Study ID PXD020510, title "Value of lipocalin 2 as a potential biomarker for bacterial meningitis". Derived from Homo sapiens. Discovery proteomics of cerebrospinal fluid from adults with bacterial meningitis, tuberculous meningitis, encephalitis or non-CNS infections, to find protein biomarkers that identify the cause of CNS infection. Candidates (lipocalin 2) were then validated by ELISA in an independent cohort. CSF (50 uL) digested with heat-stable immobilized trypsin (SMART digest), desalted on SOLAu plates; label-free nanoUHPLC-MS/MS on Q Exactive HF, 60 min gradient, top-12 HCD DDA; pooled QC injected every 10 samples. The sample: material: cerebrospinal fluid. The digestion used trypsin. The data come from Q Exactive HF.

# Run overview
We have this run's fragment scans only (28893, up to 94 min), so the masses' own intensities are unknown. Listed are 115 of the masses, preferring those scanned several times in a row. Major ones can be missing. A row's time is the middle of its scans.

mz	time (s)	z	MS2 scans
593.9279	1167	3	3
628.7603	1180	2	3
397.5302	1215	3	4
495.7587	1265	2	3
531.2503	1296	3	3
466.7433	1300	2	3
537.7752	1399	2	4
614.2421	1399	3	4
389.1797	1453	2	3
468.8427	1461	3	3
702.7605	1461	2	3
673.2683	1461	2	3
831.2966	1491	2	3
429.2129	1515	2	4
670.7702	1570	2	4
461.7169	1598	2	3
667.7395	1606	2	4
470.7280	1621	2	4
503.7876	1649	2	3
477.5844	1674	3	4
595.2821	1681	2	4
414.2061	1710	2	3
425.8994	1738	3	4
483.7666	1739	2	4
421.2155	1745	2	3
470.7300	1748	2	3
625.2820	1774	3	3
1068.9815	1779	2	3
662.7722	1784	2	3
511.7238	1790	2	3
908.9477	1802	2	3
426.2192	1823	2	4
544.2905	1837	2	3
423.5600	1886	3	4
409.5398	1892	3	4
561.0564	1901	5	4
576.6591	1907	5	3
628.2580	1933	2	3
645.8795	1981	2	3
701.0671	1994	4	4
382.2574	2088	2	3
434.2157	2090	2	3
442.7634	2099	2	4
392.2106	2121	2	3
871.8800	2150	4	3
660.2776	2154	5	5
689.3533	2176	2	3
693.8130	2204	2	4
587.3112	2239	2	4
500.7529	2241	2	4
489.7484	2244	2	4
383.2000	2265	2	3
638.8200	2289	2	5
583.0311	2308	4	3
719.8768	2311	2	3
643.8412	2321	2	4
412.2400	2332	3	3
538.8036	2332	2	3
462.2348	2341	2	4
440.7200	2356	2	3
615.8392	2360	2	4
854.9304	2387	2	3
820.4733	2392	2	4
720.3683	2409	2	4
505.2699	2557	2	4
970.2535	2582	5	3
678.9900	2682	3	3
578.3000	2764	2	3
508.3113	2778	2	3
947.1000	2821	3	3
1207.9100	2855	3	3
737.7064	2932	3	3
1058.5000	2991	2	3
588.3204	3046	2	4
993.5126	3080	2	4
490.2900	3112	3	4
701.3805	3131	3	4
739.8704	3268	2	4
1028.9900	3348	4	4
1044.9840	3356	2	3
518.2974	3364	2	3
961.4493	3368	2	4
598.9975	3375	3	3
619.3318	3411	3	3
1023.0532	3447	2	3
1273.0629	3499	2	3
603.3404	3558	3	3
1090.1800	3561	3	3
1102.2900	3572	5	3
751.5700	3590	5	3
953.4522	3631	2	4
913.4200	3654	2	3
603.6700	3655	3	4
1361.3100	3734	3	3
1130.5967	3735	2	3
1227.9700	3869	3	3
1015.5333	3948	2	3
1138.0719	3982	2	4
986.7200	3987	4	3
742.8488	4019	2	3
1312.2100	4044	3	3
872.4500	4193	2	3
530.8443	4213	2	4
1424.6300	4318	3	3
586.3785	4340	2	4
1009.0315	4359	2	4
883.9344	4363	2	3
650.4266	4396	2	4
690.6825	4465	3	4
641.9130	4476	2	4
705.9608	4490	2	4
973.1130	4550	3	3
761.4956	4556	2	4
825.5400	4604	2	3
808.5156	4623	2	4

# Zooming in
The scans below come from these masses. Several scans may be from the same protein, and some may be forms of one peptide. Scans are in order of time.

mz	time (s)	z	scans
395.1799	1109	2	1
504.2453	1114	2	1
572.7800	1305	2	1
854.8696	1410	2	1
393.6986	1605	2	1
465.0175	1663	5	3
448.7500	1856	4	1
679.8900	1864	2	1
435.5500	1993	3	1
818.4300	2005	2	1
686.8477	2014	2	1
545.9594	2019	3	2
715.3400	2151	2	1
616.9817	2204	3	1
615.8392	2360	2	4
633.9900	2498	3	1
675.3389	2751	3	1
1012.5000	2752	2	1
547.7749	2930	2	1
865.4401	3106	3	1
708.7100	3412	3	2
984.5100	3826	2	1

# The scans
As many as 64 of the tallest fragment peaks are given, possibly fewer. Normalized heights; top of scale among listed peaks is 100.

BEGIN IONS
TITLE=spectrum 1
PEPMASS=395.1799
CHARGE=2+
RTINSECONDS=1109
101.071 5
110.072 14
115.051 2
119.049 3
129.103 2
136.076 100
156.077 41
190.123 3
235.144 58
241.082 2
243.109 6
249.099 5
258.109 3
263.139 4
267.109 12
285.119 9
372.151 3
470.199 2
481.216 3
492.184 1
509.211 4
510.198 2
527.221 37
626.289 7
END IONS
Assignments:
101.071,immonium Q
110.072,immonium H
115.051,internal GG
136.076,immonium Y
156.077,y1
235.144,a2
243.109,internal GGQ
258.109,internal QE
263.139,b2
267.109,y2-H2O
285.119,y2
372.151,internal GGQE
470.199,y4
509.211,y5-H2O
510.198,y5-NH3
527.221,y5
626.289,y6
Suggested sequence: YVGGQEH - 99%

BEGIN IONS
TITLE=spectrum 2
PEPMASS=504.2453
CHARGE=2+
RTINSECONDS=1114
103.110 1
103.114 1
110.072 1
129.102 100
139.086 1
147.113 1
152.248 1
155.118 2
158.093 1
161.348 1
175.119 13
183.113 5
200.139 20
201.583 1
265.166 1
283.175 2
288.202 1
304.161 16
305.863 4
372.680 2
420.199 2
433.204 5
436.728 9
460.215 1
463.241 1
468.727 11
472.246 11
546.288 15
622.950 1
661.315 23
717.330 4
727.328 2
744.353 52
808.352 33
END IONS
Assignments:
158.093,y1-NH3
175.119,y1
183.113,b2-NH3
200.139,b2
283.175,b3-CH4SO
304.161,y2
433.204,y3
436.728,y7-CH4SO(2+)
460.215,y7-NH3(2+)
468.727,y7(2+)
472.246,p-CH4SO(2+)
546.288,y4
661.315,y5
744.353,y6-CH4SO
808.352,y6
Suggested sequence: AKM[+15.9949]DLEER - 99%

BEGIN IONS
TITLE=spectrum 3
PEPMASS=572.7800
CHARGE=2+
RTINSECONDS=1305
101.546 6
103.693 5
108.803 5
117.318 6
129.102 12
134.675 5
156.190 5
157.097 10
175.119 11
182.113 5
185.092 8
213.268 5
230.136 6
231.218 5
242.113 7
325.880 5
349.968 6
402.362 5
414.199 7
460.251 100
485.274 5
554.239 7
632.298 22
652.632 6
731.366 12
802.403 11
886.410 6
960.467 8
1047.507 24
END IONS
Assignments:
157.097,a2
175.119,y1
185.092,b2
242.113,b3
414.199,b5
460.251,y4
632.298,y6
731.366,y7
802.403,y8
960.467,y10
1047.507,y11
Suggested sequence: PSGTAVGDPSTR - 99%

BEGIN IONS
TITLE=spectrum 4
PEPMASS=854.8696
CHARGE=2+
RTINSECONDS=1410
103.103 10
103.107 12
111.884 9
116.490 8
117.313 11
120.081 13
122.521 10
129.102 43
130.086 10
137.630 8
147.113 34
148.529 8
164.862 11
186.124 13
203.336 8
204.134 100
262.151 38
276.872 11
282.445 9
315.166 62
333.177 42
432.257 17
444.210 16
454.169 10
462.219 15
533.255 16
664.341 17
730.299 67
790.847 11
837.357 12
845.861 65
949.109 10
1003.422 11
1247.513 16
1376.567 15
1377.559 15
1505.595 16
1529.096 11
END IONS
Assignments:
129.102,y1-H2O
130.086,y1-NH3
147.113,y1
186.124,y2-H2O
204.134,y2
315.166,y3-H2O
333.177,y3
444.210,y4-H2O
462.219,y4
730.299,b7
845.861,p-H2O(2+)
1247.513,b11
1376.567,b12
1377.559,y12
1505.595,b13
Suggested sequence: M[+15.9949]ALDGPEQM[+15.9949]ELEEGK - 90%

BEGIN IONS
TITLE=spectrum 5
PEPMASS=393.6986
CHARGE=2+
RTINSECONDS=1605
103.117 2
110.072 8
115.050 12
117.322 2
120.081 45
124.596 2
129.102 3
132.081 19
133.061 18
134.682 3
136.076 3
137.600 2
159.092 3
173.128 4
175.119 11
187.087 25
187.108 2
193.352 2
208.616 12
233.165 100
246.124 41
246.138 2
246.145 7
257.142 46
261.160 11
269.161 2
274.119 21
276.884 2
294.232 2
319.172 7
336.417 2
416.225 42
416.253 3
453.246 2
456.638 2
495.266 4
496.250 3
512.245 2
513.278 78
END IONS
Assignments:
159.092,immonium W
175.119,y1
208.616,y4(2+)
246.124,a2
257.142,y5(2+)
274.119,b2
319.172,y3
416.225,y4
495.266,y5-H2O
496.250,y5-NH3
513.278,y5
Suggested sequence: SWPPGSR - 95%

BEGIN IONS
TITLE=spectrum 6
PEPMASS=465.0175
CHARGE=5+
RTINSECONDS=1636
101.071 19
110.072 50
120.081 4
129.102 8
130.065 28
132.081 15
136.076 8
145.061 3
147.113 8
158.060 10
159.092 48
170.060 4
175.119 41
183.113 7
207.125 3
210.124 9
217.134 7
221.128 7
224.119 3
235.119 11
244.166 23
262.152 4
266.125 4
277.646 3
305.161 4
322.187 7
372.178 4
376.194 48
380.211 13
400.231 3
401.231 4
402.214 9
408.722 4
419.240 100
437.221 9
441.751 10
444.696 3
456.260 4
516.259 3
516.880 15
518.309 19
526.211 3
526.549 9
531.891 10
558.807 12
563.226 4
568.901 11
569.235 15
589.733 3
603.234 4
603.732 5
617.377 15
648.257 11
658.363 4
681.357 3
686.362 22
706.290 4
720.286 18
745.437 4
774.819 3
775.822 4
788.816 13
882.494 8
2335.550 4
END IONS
Assignments:
101.071,immonium Q
110.072,immonium H
120.081,immonium F
145.061,internal GS
159.092,immonium W
175.119,y1
207.125,internal PH-CO
210.124,y3(2+)
235.119,internal PH
266.125,internal HQ
305.161,y2-NH3
322.187,y2
372.178,internal PHH
401.231,y3-H2O
402.214,y3-NH3
419.240,y3
441.751,y7(2+)
518.309,y4
526.211,b15(3+)
558.807,y9(2+)
568.901,b16(3+)
569.235,b16(3+) 13C
603.234,b12(2+)
603.732,b12(2+) 13C
617.377,y5
720.286,b14(2+)
745.437,y6
788.816,b15(2+)
882.494,y7
Suggested sequence: WCGGSRSGSCAH[+15.9949]PHHQVVPFR - 20%; or W[+15.9949]CGGSRSGSCAHPHHQVVPFR - 10%

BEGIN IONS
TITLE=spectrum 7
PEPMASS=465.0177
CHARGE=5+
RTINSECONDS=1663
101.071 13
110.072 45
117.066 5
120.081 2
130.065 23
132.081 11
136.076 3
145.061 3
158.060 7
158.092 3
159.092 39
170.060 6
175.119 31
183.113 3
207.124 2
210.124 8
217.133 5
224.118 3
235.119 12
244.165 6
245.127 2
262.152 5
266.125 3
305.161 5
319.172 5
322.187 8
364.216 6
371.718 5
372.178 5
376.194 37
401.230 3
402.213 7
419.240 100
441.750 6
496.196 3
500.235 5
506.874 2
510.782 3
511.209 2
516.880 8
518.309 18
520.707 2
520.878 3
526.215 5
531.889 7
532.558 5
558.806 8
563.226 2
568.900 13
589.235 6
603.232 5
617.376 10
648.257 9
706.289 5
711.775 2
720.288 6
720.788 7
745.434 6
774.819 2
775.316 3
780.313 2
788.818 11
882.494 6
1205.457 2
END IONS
Assignments:
101.071,immonium Q
110.072,immonium H
117.066,internal GS-CO
120.081,immonium F
145.061,internal GS
158.092,y1-NH3
159.092,immonium W
175.119,y1
207.124,internal PH-CO
210.124,y3(2+)
217.133,internal PF-CO
235.119,internal PH
245.127,internal PF
266.125,internal HQ
305.161,y2-NH3
322.187,y2
372.178,internal PHH
401.230,y3-H2O
402.213,y3-NH3
419.240,y3
441.750,y7(2+)
500.235,internal PHHQ
518.309,y4
526.215,b15(3+)
558.806,y9(2+)
568.900,b16(3+)
603.232,b12(2+)
617.376,y5
711.775,b14-NH3(2+)
720.288,b14(2+)
720.788,b14(2+) 13C
745.434,y6
788.818,b15(2+)
882.494,y7
1205.457,b12
Suggested sequence: WCGGSRSGSCAH[+15.9949]PHHQVVPFR - 20%; or W[+15.9949]CGGSRSGSCAHPHHQVVPFR - 10%

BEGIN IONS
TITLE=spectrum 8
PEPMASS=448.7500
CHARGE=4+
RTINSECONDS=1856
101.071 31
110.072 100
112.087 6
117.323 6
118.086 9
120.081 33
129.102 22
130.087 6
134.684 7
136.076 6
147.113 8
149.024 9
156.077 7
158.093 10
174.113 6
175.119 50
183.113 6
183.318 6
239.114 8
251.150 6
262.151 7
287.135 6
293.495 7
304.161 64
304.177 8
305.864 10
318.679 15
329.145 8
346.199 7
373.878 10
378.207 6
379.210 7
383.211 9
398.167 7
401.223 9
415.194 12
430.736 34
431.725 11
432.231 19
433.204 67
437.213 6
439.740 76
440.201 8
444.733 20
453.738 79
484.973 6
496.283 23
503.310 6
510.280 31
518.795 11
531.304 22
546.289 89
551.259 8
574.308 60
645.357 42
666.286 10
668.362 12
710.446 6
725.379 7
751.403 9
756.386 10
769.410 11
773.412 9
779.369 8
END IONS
Assignments:
101.071,immonium Q
110.072,immonium H
112.087,immonium R-NH3
120.081,immonium F
158.093,y1-NH3
175.119,y1
239.114,internal HT
251.150,internal HL
287.135,y2-NH3
304.161,y2
304.177,b2
378.207,y6-H2O(2+)
379.210,internal HLQ
383.211,b9(3+)
415.194,y3-H2O
432.231,b3
433.204,y3
444.733,b7-H2O(2+)
453.738,b7(2+)
503.310,a4
510.280,b8(2+)
531.304,b4
546.289,y4
574.308,b9(2+)
645.357,y5
668.362,b5
751.403,b6-H2O
756.386,y6-NH3
769.410,b6
773.412,y6
Suggested sequence: RFQVHTHLQVIEER - 99%

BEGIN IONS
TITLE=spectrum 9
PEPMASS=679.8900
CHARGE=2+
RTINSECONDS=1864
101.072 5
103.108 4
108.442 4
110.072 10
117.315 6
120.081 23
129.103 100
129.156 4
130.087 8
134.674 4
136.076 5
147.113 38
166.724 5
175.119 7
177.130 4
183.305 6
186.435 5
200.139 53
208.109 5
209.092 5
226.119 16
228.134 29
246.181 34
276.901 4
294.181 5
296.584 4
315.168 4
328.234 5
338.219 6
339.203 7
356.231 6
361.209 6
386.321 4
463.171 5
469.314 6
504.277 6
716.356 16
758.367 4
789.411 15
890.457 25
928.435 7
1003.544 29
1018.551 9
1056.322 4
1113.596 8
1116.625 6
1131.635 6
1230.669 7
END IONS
Assignments:
129.103,y1-H2O
130.087,y1-NH3
147.113,y1
226.119,b2-NH3
246.181,y2
328.234,a3
338.219,b3-H2O
339.203,b3-NH3
356.231,b3
361.209,y3
469.314,b4
789.411,y7
890.457,y8
1003.544,y9
1113.596,b10
1116.625,y10
1230.669,y11
Suggested sequence: KNILTSNNIDVK - 99%

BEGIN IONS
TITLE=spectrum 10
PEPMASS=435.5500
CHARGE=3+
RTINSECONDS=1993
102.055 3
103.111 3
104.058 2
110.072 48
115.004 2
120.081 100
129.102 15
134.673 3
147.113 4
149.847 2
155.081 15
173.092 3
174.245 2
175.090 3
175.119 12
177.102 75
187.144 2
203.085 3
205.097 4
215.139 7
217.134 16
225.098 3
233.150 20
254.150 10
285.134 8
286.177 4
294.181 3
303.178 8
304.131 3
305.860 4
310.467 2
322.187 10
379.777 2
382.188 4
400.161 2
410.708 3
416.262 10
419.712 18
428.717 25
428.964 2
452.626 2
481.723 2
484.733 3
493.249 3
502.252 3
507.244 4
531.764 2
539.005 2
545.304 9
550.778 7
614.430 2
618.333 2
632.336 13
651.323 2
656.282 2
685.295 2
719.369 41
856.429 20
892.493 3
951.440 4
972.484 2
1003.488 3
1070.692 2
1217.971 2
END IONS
Assignments:
102.055,immonium E
110.072,immonium H
120.081,immonium F
175.119,y1
177.102,a2
205.097,b2
225.098,internal HS
285.134,internal FH
303.178,y2
382.188,internal PFH
416.262,y3
419.712,y7-H2O(2+)
428.717,y7(2+)
493.249,y8-H2O(2+)
502.252,y8(2+)
545.304,y4
550.778,y9(2+)
632.336,y5
685.295,internal PFHSSE
719.369,y6
856.429,y7
1003.488,y8
Suggested sequence: GFPFHSSEIQR - 99%

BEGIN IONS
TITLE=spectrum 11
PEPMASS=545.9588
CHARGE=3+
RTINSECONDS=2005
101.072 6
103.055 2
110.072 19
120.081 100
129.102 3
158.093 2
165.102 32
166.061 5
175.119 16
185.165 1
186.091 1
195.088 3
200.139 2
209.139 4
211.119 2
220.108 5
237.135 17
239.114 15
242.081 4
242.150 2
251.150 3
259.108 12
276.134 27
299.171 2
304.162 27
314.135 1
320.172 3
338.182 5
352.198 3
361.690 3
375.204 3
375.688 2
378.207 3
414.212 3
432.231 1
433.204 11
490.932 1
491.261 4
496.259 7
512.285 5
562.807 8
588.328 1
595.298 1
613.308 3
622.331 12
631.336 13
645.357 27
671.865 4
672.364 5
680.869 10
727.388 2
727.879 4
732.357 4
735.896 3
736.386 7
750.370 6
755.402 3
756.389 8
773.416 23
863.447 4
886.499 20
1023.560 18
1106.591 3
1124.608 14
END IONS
Compared with scan 8, this peptide measures about 156.12 Da lighter. Shared peaks include scan 8's y1, y2, y3, y5 and y6. Moved by the same mass, divided by the ion's charge: scan 8's b6 to 613.308 (b5 here), b7(2+) to 375.688 (b6(2+) here), b8(2+) to 432.231 (b7(2+) here), b9(2+) to 496.259 (b8(2+) here).
Assignments:
101.072,immonium Q
110.072,immonium H
120.081,immonium F
158.093,y1-NH3
175.119,y1
209.139,internal VH-CO
211.119,internal HT-CO
237.135,internal VH
239.114,internal HT
242.150,internal LQ
251.150,internal HL
259.108,b2-NH3
276.134,b2
304.162,y2
320.172,internal VHT-H2O
338.182,internal VHT
352.198,internal THL
375.204,b3
375.688,b6(2+)
378.207,y6-H2O(2+)
432.231,b7(2+)
433.204,y3
496.259,b8(2+)
512.285,y8(2+)
562.807,y9(2+)
595.298,b5-H2O
613.308,b5
622.331,y10-H2O(2+)
631.336,y10(2+)
645.357,y5
671.865,y11-H2O(2+)
672.364,y11-NH3(2+)
680.869,y11(2+)
732.357,b6-H2O
735.896,y12-H2O(2+)
736.386,y12-NH3(2+)
750.370,b6
755.402,y6-H2O
756.389,y6-NH3
773.416,y6
863.447,b7
886.499,y7
1023.560,y8
1106.591,y9-H2O
1124.608,y9
Suggested sequence: FQVHTHLQVIEER - 99%

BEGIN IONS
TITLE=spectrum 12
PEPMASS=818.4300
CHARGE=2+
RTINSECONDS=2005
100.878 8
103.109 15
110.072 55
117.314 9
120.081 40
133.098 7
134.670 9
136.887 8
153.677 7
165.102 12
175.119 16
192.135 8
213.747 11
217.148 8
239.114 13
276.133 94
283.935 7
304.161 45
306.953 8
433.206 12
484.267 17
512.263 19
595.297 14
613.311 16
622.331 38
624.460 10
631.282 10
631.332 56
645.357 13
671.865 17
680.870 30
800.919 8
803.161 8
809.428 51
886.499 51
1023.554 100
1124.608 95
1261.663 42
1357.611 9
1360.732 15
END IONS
The same neutral mass as scan 11, at another charge and at about the same time. Shared peaks include that scan's y2, y3, y5, y7, y8, y9, y10(2+) and y11(2+).
Assignments:
110.072,immonium H
120.081,immonium F
175.119,y1
239.114,internal HT
276.133,b2
304.161,y2
433.206,y3
484.267,a4
512.263,b4
595.297,b5-H2O
613.311,b5
622.331,y10-H2O(2+)
631.332,y10(2+)
645.357,y5
671.865,y11-H2O(2+)
680.870,y11(2+)
809.428,p-H2O(2+)
886.499,y7
1023.554,y8
1124.608,y9
1261.663,y10
1360.732,y11
Suggested sequence: FQVHTHLQVIEER - 99%

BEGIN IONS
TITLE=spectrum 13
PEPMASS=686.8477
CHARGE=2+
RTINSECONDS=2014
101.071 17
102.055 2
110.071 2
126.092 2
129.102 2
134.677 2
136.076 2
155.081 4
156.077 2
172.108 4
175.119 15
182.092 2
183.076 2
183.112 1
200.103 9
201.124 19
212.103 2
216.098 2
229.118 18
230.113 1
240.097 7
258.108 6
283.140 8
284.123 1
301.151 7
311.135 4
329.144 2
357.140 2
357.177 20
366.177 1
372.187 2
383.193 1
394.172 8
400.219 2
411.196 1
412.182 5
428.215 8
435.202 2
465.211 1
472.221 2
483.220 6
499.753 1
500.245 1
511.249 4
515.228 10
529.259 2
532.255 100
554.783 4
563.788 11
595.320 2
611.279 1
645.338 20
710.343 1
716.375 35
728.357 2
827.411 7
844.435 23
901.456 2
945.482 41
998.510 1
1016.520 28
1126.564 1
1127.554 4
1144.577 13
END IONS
Assignments:
101.071,immonium Q
102.055,immonium E
172.108,internal QA-CO
175.119,y1
200.103,internal QA
201.124,a2
212.103,internal TQ-H2O
229.118,b2
230.113,internal TQ
240.097,internal EQ-H2O
258.108,internal EQ
283.140,internal QAT-H2O
301.151,internal QAT
311.135,internal EQA-H2O
329.144,internal EQA
357.177,b3
372.187,internal ATQA
400.219,a4
428.215,b4
435.202,y3
499.753,y9-H2O(2+)
500.245,y9-NH3(2+)
511.249,b5-H2O
515.228,y4-NH3
529.259,b5
532.255,y4
563.788,y10-H2O(2+)
645.338,y5
710.343,b7-H2O
716.375,y6
728.357,b7
827.411,y7-NH3
844.435,y7
945.482,y8
998.510,y9-H2O
1016.520,y9
1126.564,y10-H2O
1127.554,y10-NH3
1144.577,y10
Suggested sequence: VEQATQAIPMER - 99%

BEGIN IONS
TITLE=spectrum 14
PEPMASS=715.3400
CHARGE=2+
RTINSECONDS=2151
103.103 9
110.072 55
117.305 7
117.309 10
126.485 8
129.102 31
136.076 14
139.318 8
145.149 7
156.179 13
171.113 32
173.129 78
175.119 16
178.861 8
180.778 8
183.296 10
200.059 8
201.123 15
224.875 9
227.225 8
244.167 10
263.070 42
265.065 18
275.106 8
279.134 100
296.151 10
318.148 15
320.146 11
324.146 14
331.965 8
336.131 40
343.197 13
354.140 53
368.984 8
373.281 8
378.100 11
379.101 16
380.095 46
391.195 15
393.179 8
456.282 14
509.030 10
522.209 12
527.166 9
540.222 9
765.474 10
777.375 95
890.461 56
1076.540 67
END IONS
Assignments:
110.072,immonium H
175.119,y1
336.131,b3-H2O
354.140,b3
391.195,y3
522.209,b4-H2O
540.222,b4
777.375,y7
890.461,y8
1076.540,y9
Suggested sequence: ESHWIGLTDSER - 90%

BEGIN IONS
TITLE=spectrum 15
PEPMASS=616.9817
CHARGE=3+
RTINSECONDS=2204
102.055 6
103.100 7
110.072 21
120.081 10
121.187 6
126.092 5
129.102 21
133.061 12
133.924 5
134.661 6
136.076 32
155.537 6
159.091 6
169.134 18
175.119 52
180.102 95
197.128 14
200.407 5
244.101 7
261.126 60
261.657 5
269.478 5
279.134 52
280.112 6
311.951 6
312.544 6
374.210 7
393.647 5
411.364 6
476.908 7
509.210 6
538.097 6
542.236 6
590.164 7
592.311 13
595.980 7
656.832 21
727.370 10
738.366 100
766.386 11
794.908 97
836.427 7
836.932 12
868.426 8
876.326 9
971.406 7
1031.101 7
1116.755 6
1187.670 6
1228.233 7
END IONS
Assignments:
102.055,immonium E
136.076,immonium Y
175.119,y1
197.128,b2-CH4SO
261.126,b2
374.210,b3
592.311,y11(2+)
656.832,y12(2+)
727.370,y7
738.366,y13(2+)
794.908,y14(2+)
836.427,y15-CH4SO(2+)
836.932,y15-CH4SO(2+) 13C
868.426,y15(2+)
Suggested sequence: LM[+15.9949]IYEVSNRPSGVPDR - 90%

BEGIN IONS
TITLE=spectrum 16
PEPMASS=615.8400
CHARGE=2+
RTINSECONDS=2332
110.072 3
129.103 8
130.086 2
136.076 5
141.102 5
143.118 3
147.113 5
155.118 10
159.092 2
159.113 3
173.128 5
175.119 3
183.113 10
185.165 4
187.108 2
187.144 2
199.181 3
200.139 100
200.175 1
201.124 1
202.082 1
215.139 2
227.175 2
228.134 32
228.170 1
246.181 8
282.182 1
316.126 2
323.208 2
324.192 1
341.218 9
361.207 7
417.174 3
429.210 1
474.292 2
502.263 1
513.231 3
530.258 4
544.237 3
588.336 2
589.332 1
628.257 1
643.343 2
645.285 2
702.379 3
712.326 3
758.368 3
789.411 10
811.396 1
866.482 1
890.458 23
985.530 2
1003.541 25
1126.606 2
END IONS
Against scan 9, this peptide measures about 128.10 Da lighter. The peaks in common include scan 9's y1, y2, y3, y7, y8 and y9. Moved by the same mass: that scan's b3 to 228.134 (b2 here), b4 to 341.218 (b3 here).
Assignments:
129.103,y1-H2O
130.086,y1-NH3
147.113,y1
187.144,internal LT-CO
199.181,internal IL-CO
200.139,a2
202.082,internal SN
215.139,internal LT
227.175,internal IL
228.134,b2
228.170,y2-H2O
246.181,y2
316.126,internal SNN
323.208,b3-H2O
324.192,b3-NH3
341.218,b3
361.207,y3
417.174,internal TSNN
429.210,internal SNNI
474.292,y4
588.336,y5
643.343,b6
702.379,y6
789.411,y7
890.458,y8
985.530,y9-H2O
1003.541,y9
Suggested sequence: NILTSNNIDVK - 99%

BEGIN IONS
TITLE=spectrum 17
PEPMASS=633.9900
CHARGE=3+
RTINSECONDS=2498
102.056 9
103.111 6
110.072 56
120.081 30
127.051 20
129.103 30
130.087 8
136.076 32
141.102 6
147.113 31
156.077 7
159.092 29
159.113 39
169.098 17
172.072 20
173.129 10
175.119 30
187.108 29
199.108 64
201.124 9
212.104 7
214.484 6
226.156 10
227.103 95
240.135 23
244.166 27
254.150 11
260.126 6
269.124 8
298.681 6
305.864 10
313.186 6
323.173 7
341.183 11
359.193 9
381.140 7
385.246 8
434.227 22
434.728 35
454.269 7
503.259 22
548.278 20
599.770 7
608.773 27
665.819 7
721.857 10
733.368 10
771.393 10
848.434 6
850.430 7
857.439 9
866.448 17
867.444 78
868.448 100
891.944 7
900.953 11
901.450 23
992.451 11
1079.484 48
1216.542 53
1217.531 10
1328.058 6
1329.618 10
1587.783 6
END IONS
Assignments:
102.056,immonium E
110.072,immonium H
159.113,a2
169.098,b2-H2O
175.119,y1
187.108,b2
240.135,b3-H2O
260.126,internal SAT
341.183,b4-H2O
359.193,b4
385.246,internal ATVI
503.259,y4
548.278,y15(3+)
599.770,y11-H2O(2+)
608.773,y11(2+)
721.857,y13(2+)
733.368,y6
771.393,y14(2+)
848.434,y16-H2O(2+)
857.439,y16(2+)
891.944,y17-H2O(2+)
900.953,y17(2+)
901.450,y17(2+) 13C
992.451,y9
1079.484,y10
1216.542,y11
1329.618,y12
Suggested sequence: VSATVILHSGSDMVQAER - 99%

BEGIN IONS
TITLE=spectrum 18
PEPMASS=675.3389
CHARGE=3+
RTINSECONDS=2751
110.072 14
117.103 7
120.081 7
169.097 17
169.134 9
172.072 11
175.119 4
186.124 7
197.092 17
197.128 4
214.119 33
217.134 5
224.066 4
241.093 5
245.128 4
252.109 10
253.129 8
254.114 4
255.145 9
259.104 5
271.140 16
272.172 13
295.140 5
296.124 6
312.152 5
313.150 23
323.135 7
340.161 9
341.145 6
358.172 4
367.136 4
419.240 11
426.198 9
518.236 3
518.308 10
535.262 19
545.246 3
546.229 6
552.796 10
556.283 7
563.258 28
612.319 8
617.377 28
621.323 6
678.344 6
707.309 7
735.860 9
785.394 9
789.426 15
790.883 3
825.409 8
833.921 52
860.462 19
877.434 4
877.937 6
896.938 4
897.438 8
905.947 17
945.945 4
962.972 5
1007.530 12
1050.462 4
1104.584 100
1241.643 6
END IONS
Assignments:
110.072,immonium H
120.081,immonium F
169.134,internal PV-CO
172.072,internal NG
175.119,y1
186.124,a2
197.092,b2-NH3
197.128,internal PV
214.119,b2
217.134,internal PF-CO
241.093,internal NGS-H2O
245.128,internal PF
252.109,internal NH
253.129,b3-H2O
254.114,b3-NH3
255.145,y2-NH3
259.104,internal NGS
271.140,b3
272.172,y2
340.161,b4-H2O
341.145,b4-NH3
358.172,b4
367.136,internal DNH
419.240,y3
426.198,internal PVDN
518.308,y4
552.796,y10(2+)
563.258,internal PVDNH
612.319,y11-H2O(2+)
617.377,y5
621.323,y11(2+)
678.344,y12(2+)
735.860,y13(2+)
785.394,y14(2+)
789.426,y7
825.409,y15-NH3(2+)
833.921,y15(2+)
860.462,y8
877.434,y16(2+)
877.937,y16(2+) 13C
896.938,y17-H2O(2+)
897.438,y17-NH3(2+)
905.947,y17(2+)
962.972,y18(2+)
1007.530,y9
1104.584,y10
1241.643,y11
Suggested sequence: VNGSPVDNHPFAGDVVFPR - 99%

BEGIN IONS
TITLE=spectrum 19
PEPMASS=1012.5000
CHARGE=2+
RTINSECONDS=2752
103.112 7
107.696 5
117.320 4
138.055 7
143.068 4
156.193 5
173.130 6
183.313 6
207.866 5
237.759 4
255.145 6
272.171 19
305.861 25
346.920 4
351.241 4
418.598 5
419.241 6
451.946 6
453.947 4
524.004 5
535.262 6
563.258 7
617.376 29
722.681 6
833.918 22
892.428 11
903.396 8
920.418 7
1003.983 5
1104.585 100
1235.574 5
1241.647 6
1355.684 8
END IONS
The same neutral mass as scan 18, at another charge and at about the same time. The peaks in common include scan 18's y2, y3, y5, y10, y11 and y15(2+).
Assignments:
255.145,y2-NH3
272.171,y2
419.241,y3
563.258,internal PVDNH
617.376,y5
833.918,y15(2+)
892.428,a9
903.396,b9-NH3
920.418,b9
1003.983,p-NH3(2+)
1104.585,y10
1235.574,b12
1241.647,y11
1355.684,y12
Suggested sequence: VNGSPVDNHPFAGDVVFPR - 90%

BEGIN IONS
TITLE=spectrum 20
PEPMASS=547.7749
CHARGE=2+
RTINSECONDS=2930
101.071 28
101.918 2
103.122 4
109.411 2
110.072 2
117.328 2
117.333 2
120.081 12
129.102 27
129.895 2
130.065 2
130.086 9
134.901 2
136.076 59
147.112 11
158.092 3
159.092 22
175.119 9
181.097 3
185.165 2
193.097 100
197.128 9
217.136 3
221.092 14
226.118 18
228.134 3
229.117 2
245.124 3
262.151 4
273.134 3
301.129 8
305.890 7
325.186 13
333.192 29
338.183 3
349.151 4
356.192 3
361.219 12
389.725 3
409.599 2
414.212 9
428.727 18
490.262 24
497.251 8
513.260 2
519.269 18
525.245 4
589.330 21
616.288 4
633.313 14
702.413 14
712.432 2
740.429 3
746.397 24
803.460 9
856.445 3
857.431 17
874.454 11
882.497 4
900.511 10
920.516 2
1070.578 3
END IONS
Assignments:
101.071,immonium Q
129.102,y1-H2O
130.086,y1-NH3
136.076,immonium Y
147.112,y1
159.092,immonium W
193.097,a2
221.092,b2
228.134,internal IN
273.134,internal NW-CO
301.129,internal NW
333.192,y2
349.151,b3
356.192,internal QIN
414.212,internal INW
519.269,y3
616.288,y4-NH3
633.313,y4
746.397,y5
857.431,y6-NH3
874.454,y6
Suggested sequence: GYQINWWK - 99%

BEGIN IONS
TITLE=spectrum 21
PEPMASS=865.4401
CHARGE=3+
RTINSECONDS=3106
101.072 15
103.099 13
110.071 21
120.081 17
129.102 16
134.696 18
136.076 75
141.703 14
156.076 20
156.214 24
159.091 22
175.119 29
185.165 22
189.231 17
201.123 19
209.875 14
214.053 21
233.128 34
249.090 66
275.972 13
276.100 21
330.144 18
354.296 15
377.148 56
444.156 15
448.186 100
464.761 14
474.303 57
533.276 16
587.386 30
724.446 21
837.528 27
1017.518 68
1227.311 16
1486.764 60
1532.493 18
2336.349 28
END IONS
Assignments:
101.072,immonium Q
110.071,immonium H
136.076,immonium Y
175.119,y1
201.123,internal TV
249.090,b2
276.100,internal M[+15.9949]Q
377.148,b3
448.186,b4
474.303,y4
587.386,y5
724.446,y6
837.528,y7
1017.518,y18(2+)
1486.764,y13
Suggested sequence: TM[+15.9949]QALPYSTVGNSNNYLHLSVLR - 90%

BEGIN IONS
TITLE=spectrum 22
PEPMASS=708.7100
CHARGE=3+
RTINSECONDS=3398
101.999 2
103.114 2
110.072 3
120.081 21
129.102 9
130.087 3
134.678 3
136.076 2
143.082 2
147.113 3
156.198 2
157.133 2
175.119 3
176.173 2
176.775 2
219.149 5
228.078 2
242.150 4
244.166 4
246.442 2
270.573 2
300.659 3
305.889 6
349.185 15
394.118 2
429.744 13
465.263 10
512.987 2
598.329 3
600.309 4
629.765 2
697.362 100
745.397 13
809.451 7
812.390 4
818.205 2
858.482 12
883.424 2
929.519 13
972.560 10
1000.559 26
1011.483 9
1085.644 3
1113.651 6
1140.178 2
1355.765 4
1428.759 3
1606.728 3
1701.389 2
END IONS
Assignments:
120.081,immonium F
143.082,internal AA
175.119,y1
242.150,internal LQ
300.659,y5(2+)
349.185,y6(2+)
429.744,b8(2+)
465.263,b9(2+)
598.329,b6
600.309,y5
697.362,y6
745.397,b7
812.390,y7
858.482,b8
883.424,y8
929.519,b9
972.560,a10
1000.559,b10
1011.483,y9
Suggested sequence: RAALEGFLAALQADPPQAER - 99%

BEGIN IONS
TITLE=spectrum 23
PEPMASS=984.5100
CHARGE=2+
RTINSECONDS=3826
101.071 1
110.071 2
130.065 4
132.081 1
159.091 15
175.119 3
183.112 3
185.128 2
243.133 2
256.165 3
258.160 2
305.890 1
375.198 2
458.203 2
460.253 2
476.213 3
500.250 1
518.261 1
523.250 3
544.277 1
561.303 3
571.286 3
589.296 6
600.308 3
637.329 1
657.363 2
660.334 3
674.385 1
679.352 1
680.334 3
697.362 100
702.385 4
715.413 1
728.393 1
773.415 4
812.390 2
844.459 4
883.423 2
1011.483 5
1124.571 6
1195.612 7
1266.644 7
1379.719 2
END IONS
Compared with scan 22, this peptide measures about 156.10 Da lighter. Recurring here: scan 22's y1, y5, y6, y7, y8 and y9. Shifted by that mass: scan 22's b7 to 589.296 (b6 here), b8 to 702.385 (b7 here), b9 to 773.415 (b8 here), b10 to 844.459 (b9 here).
Assignments:
101.071,immonium Q
175.119,y1
185.128,internal AL
243.133,internal LE
256.165,b3
375.198,y3
523.250,internal PPQAE
561.303,a6
571.286,b6-H2O
589.296,b6
600.308,y5
674.385,a7
679.352,y6-H2O
680.334,y6-NH3
697.362,y6
702.385,b7
773.415,b8
812.390,y7
844.459,b9
883.423,y8
1011.483,y9
1124.571,y10
1195.612,y11
1266.644,y12
1379.719,y13
Suggested sequence: AALEGFLAALQADPPQAER - 99%

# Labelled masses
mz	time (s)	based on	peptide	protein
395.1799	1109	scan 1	YVGGQEH	ORM1
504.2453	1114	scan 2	AKM[+15.9949]DLEER	APLP1
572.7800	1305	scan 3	PSGTAVGDPSTR	APLP1
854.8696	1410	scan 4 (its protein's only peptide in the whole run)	M[+15.9949]ALDGPEQM[+15.9949]ELEEGK	PSMC5 (rests on one peptide)
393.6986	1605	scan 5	SWPPGSR	APLP1
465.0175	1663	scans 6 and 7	WCGGSRSGSCAH[+15.9949]PHHQVVPFR (only a guess)	APLP1, if the peptide is right
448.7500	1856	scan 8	RFQVHTHLQVIEER	APLP1
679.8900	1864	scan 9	KNILTSNNIDVK	APOD
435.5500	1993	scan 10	GFPFHSSEIQR	APLP1
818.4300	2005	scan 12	FQVHTHLQVIEER	APLP1
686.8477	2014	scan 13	VEQATQAIPMER	APLP1
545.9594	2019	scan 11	FQVHTHLQVIEER	APLP1
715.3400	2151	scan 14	ESHWIGLTDSER	COLEC12
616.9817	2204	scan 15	LM[+15.9949]IYEVSNRPSGVPDR	IGLV2-18
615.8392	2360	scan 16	NILTSNNIDVK	APOD
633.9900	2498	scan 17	VSATVILHSGSDMVQAER	C3
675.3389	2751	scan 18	VNGSPVDNHPFAGDVVFPR	CHL1
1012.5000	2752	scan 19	VNGSPVDNHPFAGDVVFPR	CHL1
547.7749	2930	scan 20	GYQINWWK	CHL1
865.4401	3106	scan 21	TM[+15.9949]QALPYSTVGNSNNYLHLSVLR	C3
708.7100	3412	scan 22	RAALEGFLAALQADPPQAER	APLP1
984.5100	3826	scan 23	AALEGFLAALQADPPQAER	APLP1

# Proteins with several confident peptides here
- Scans 2, 3, 5, 8, 10, 11, 12, 13, 22 and 23: 9 peptides of Amyloid beta precursor like protein 1 (APLP1, P51693). These scans cover residues 107-118, 218-236, 313-320, 389-408, 446-459 and 557-567 of its 650 residues. Scans 6 and 7 may belong here too.
- Scans 9 and 16: 2 peptides of Apolipoprotein D (APOD, P05090). These scans cover residues 164-175 of its 189 residues.
- Scans 17 and 21: 2 peptides of Complement C3 (C3, P01024). These scans cover residues 326-343 and 440-462 of its 1663 residues.
- Scans 18, 19 and 20: 2 peptides of Neural cell adhesion molecule L1-like protein (CHL1, O00533). These scans cover residues 366-384 and 844-851 of its 1208 residues.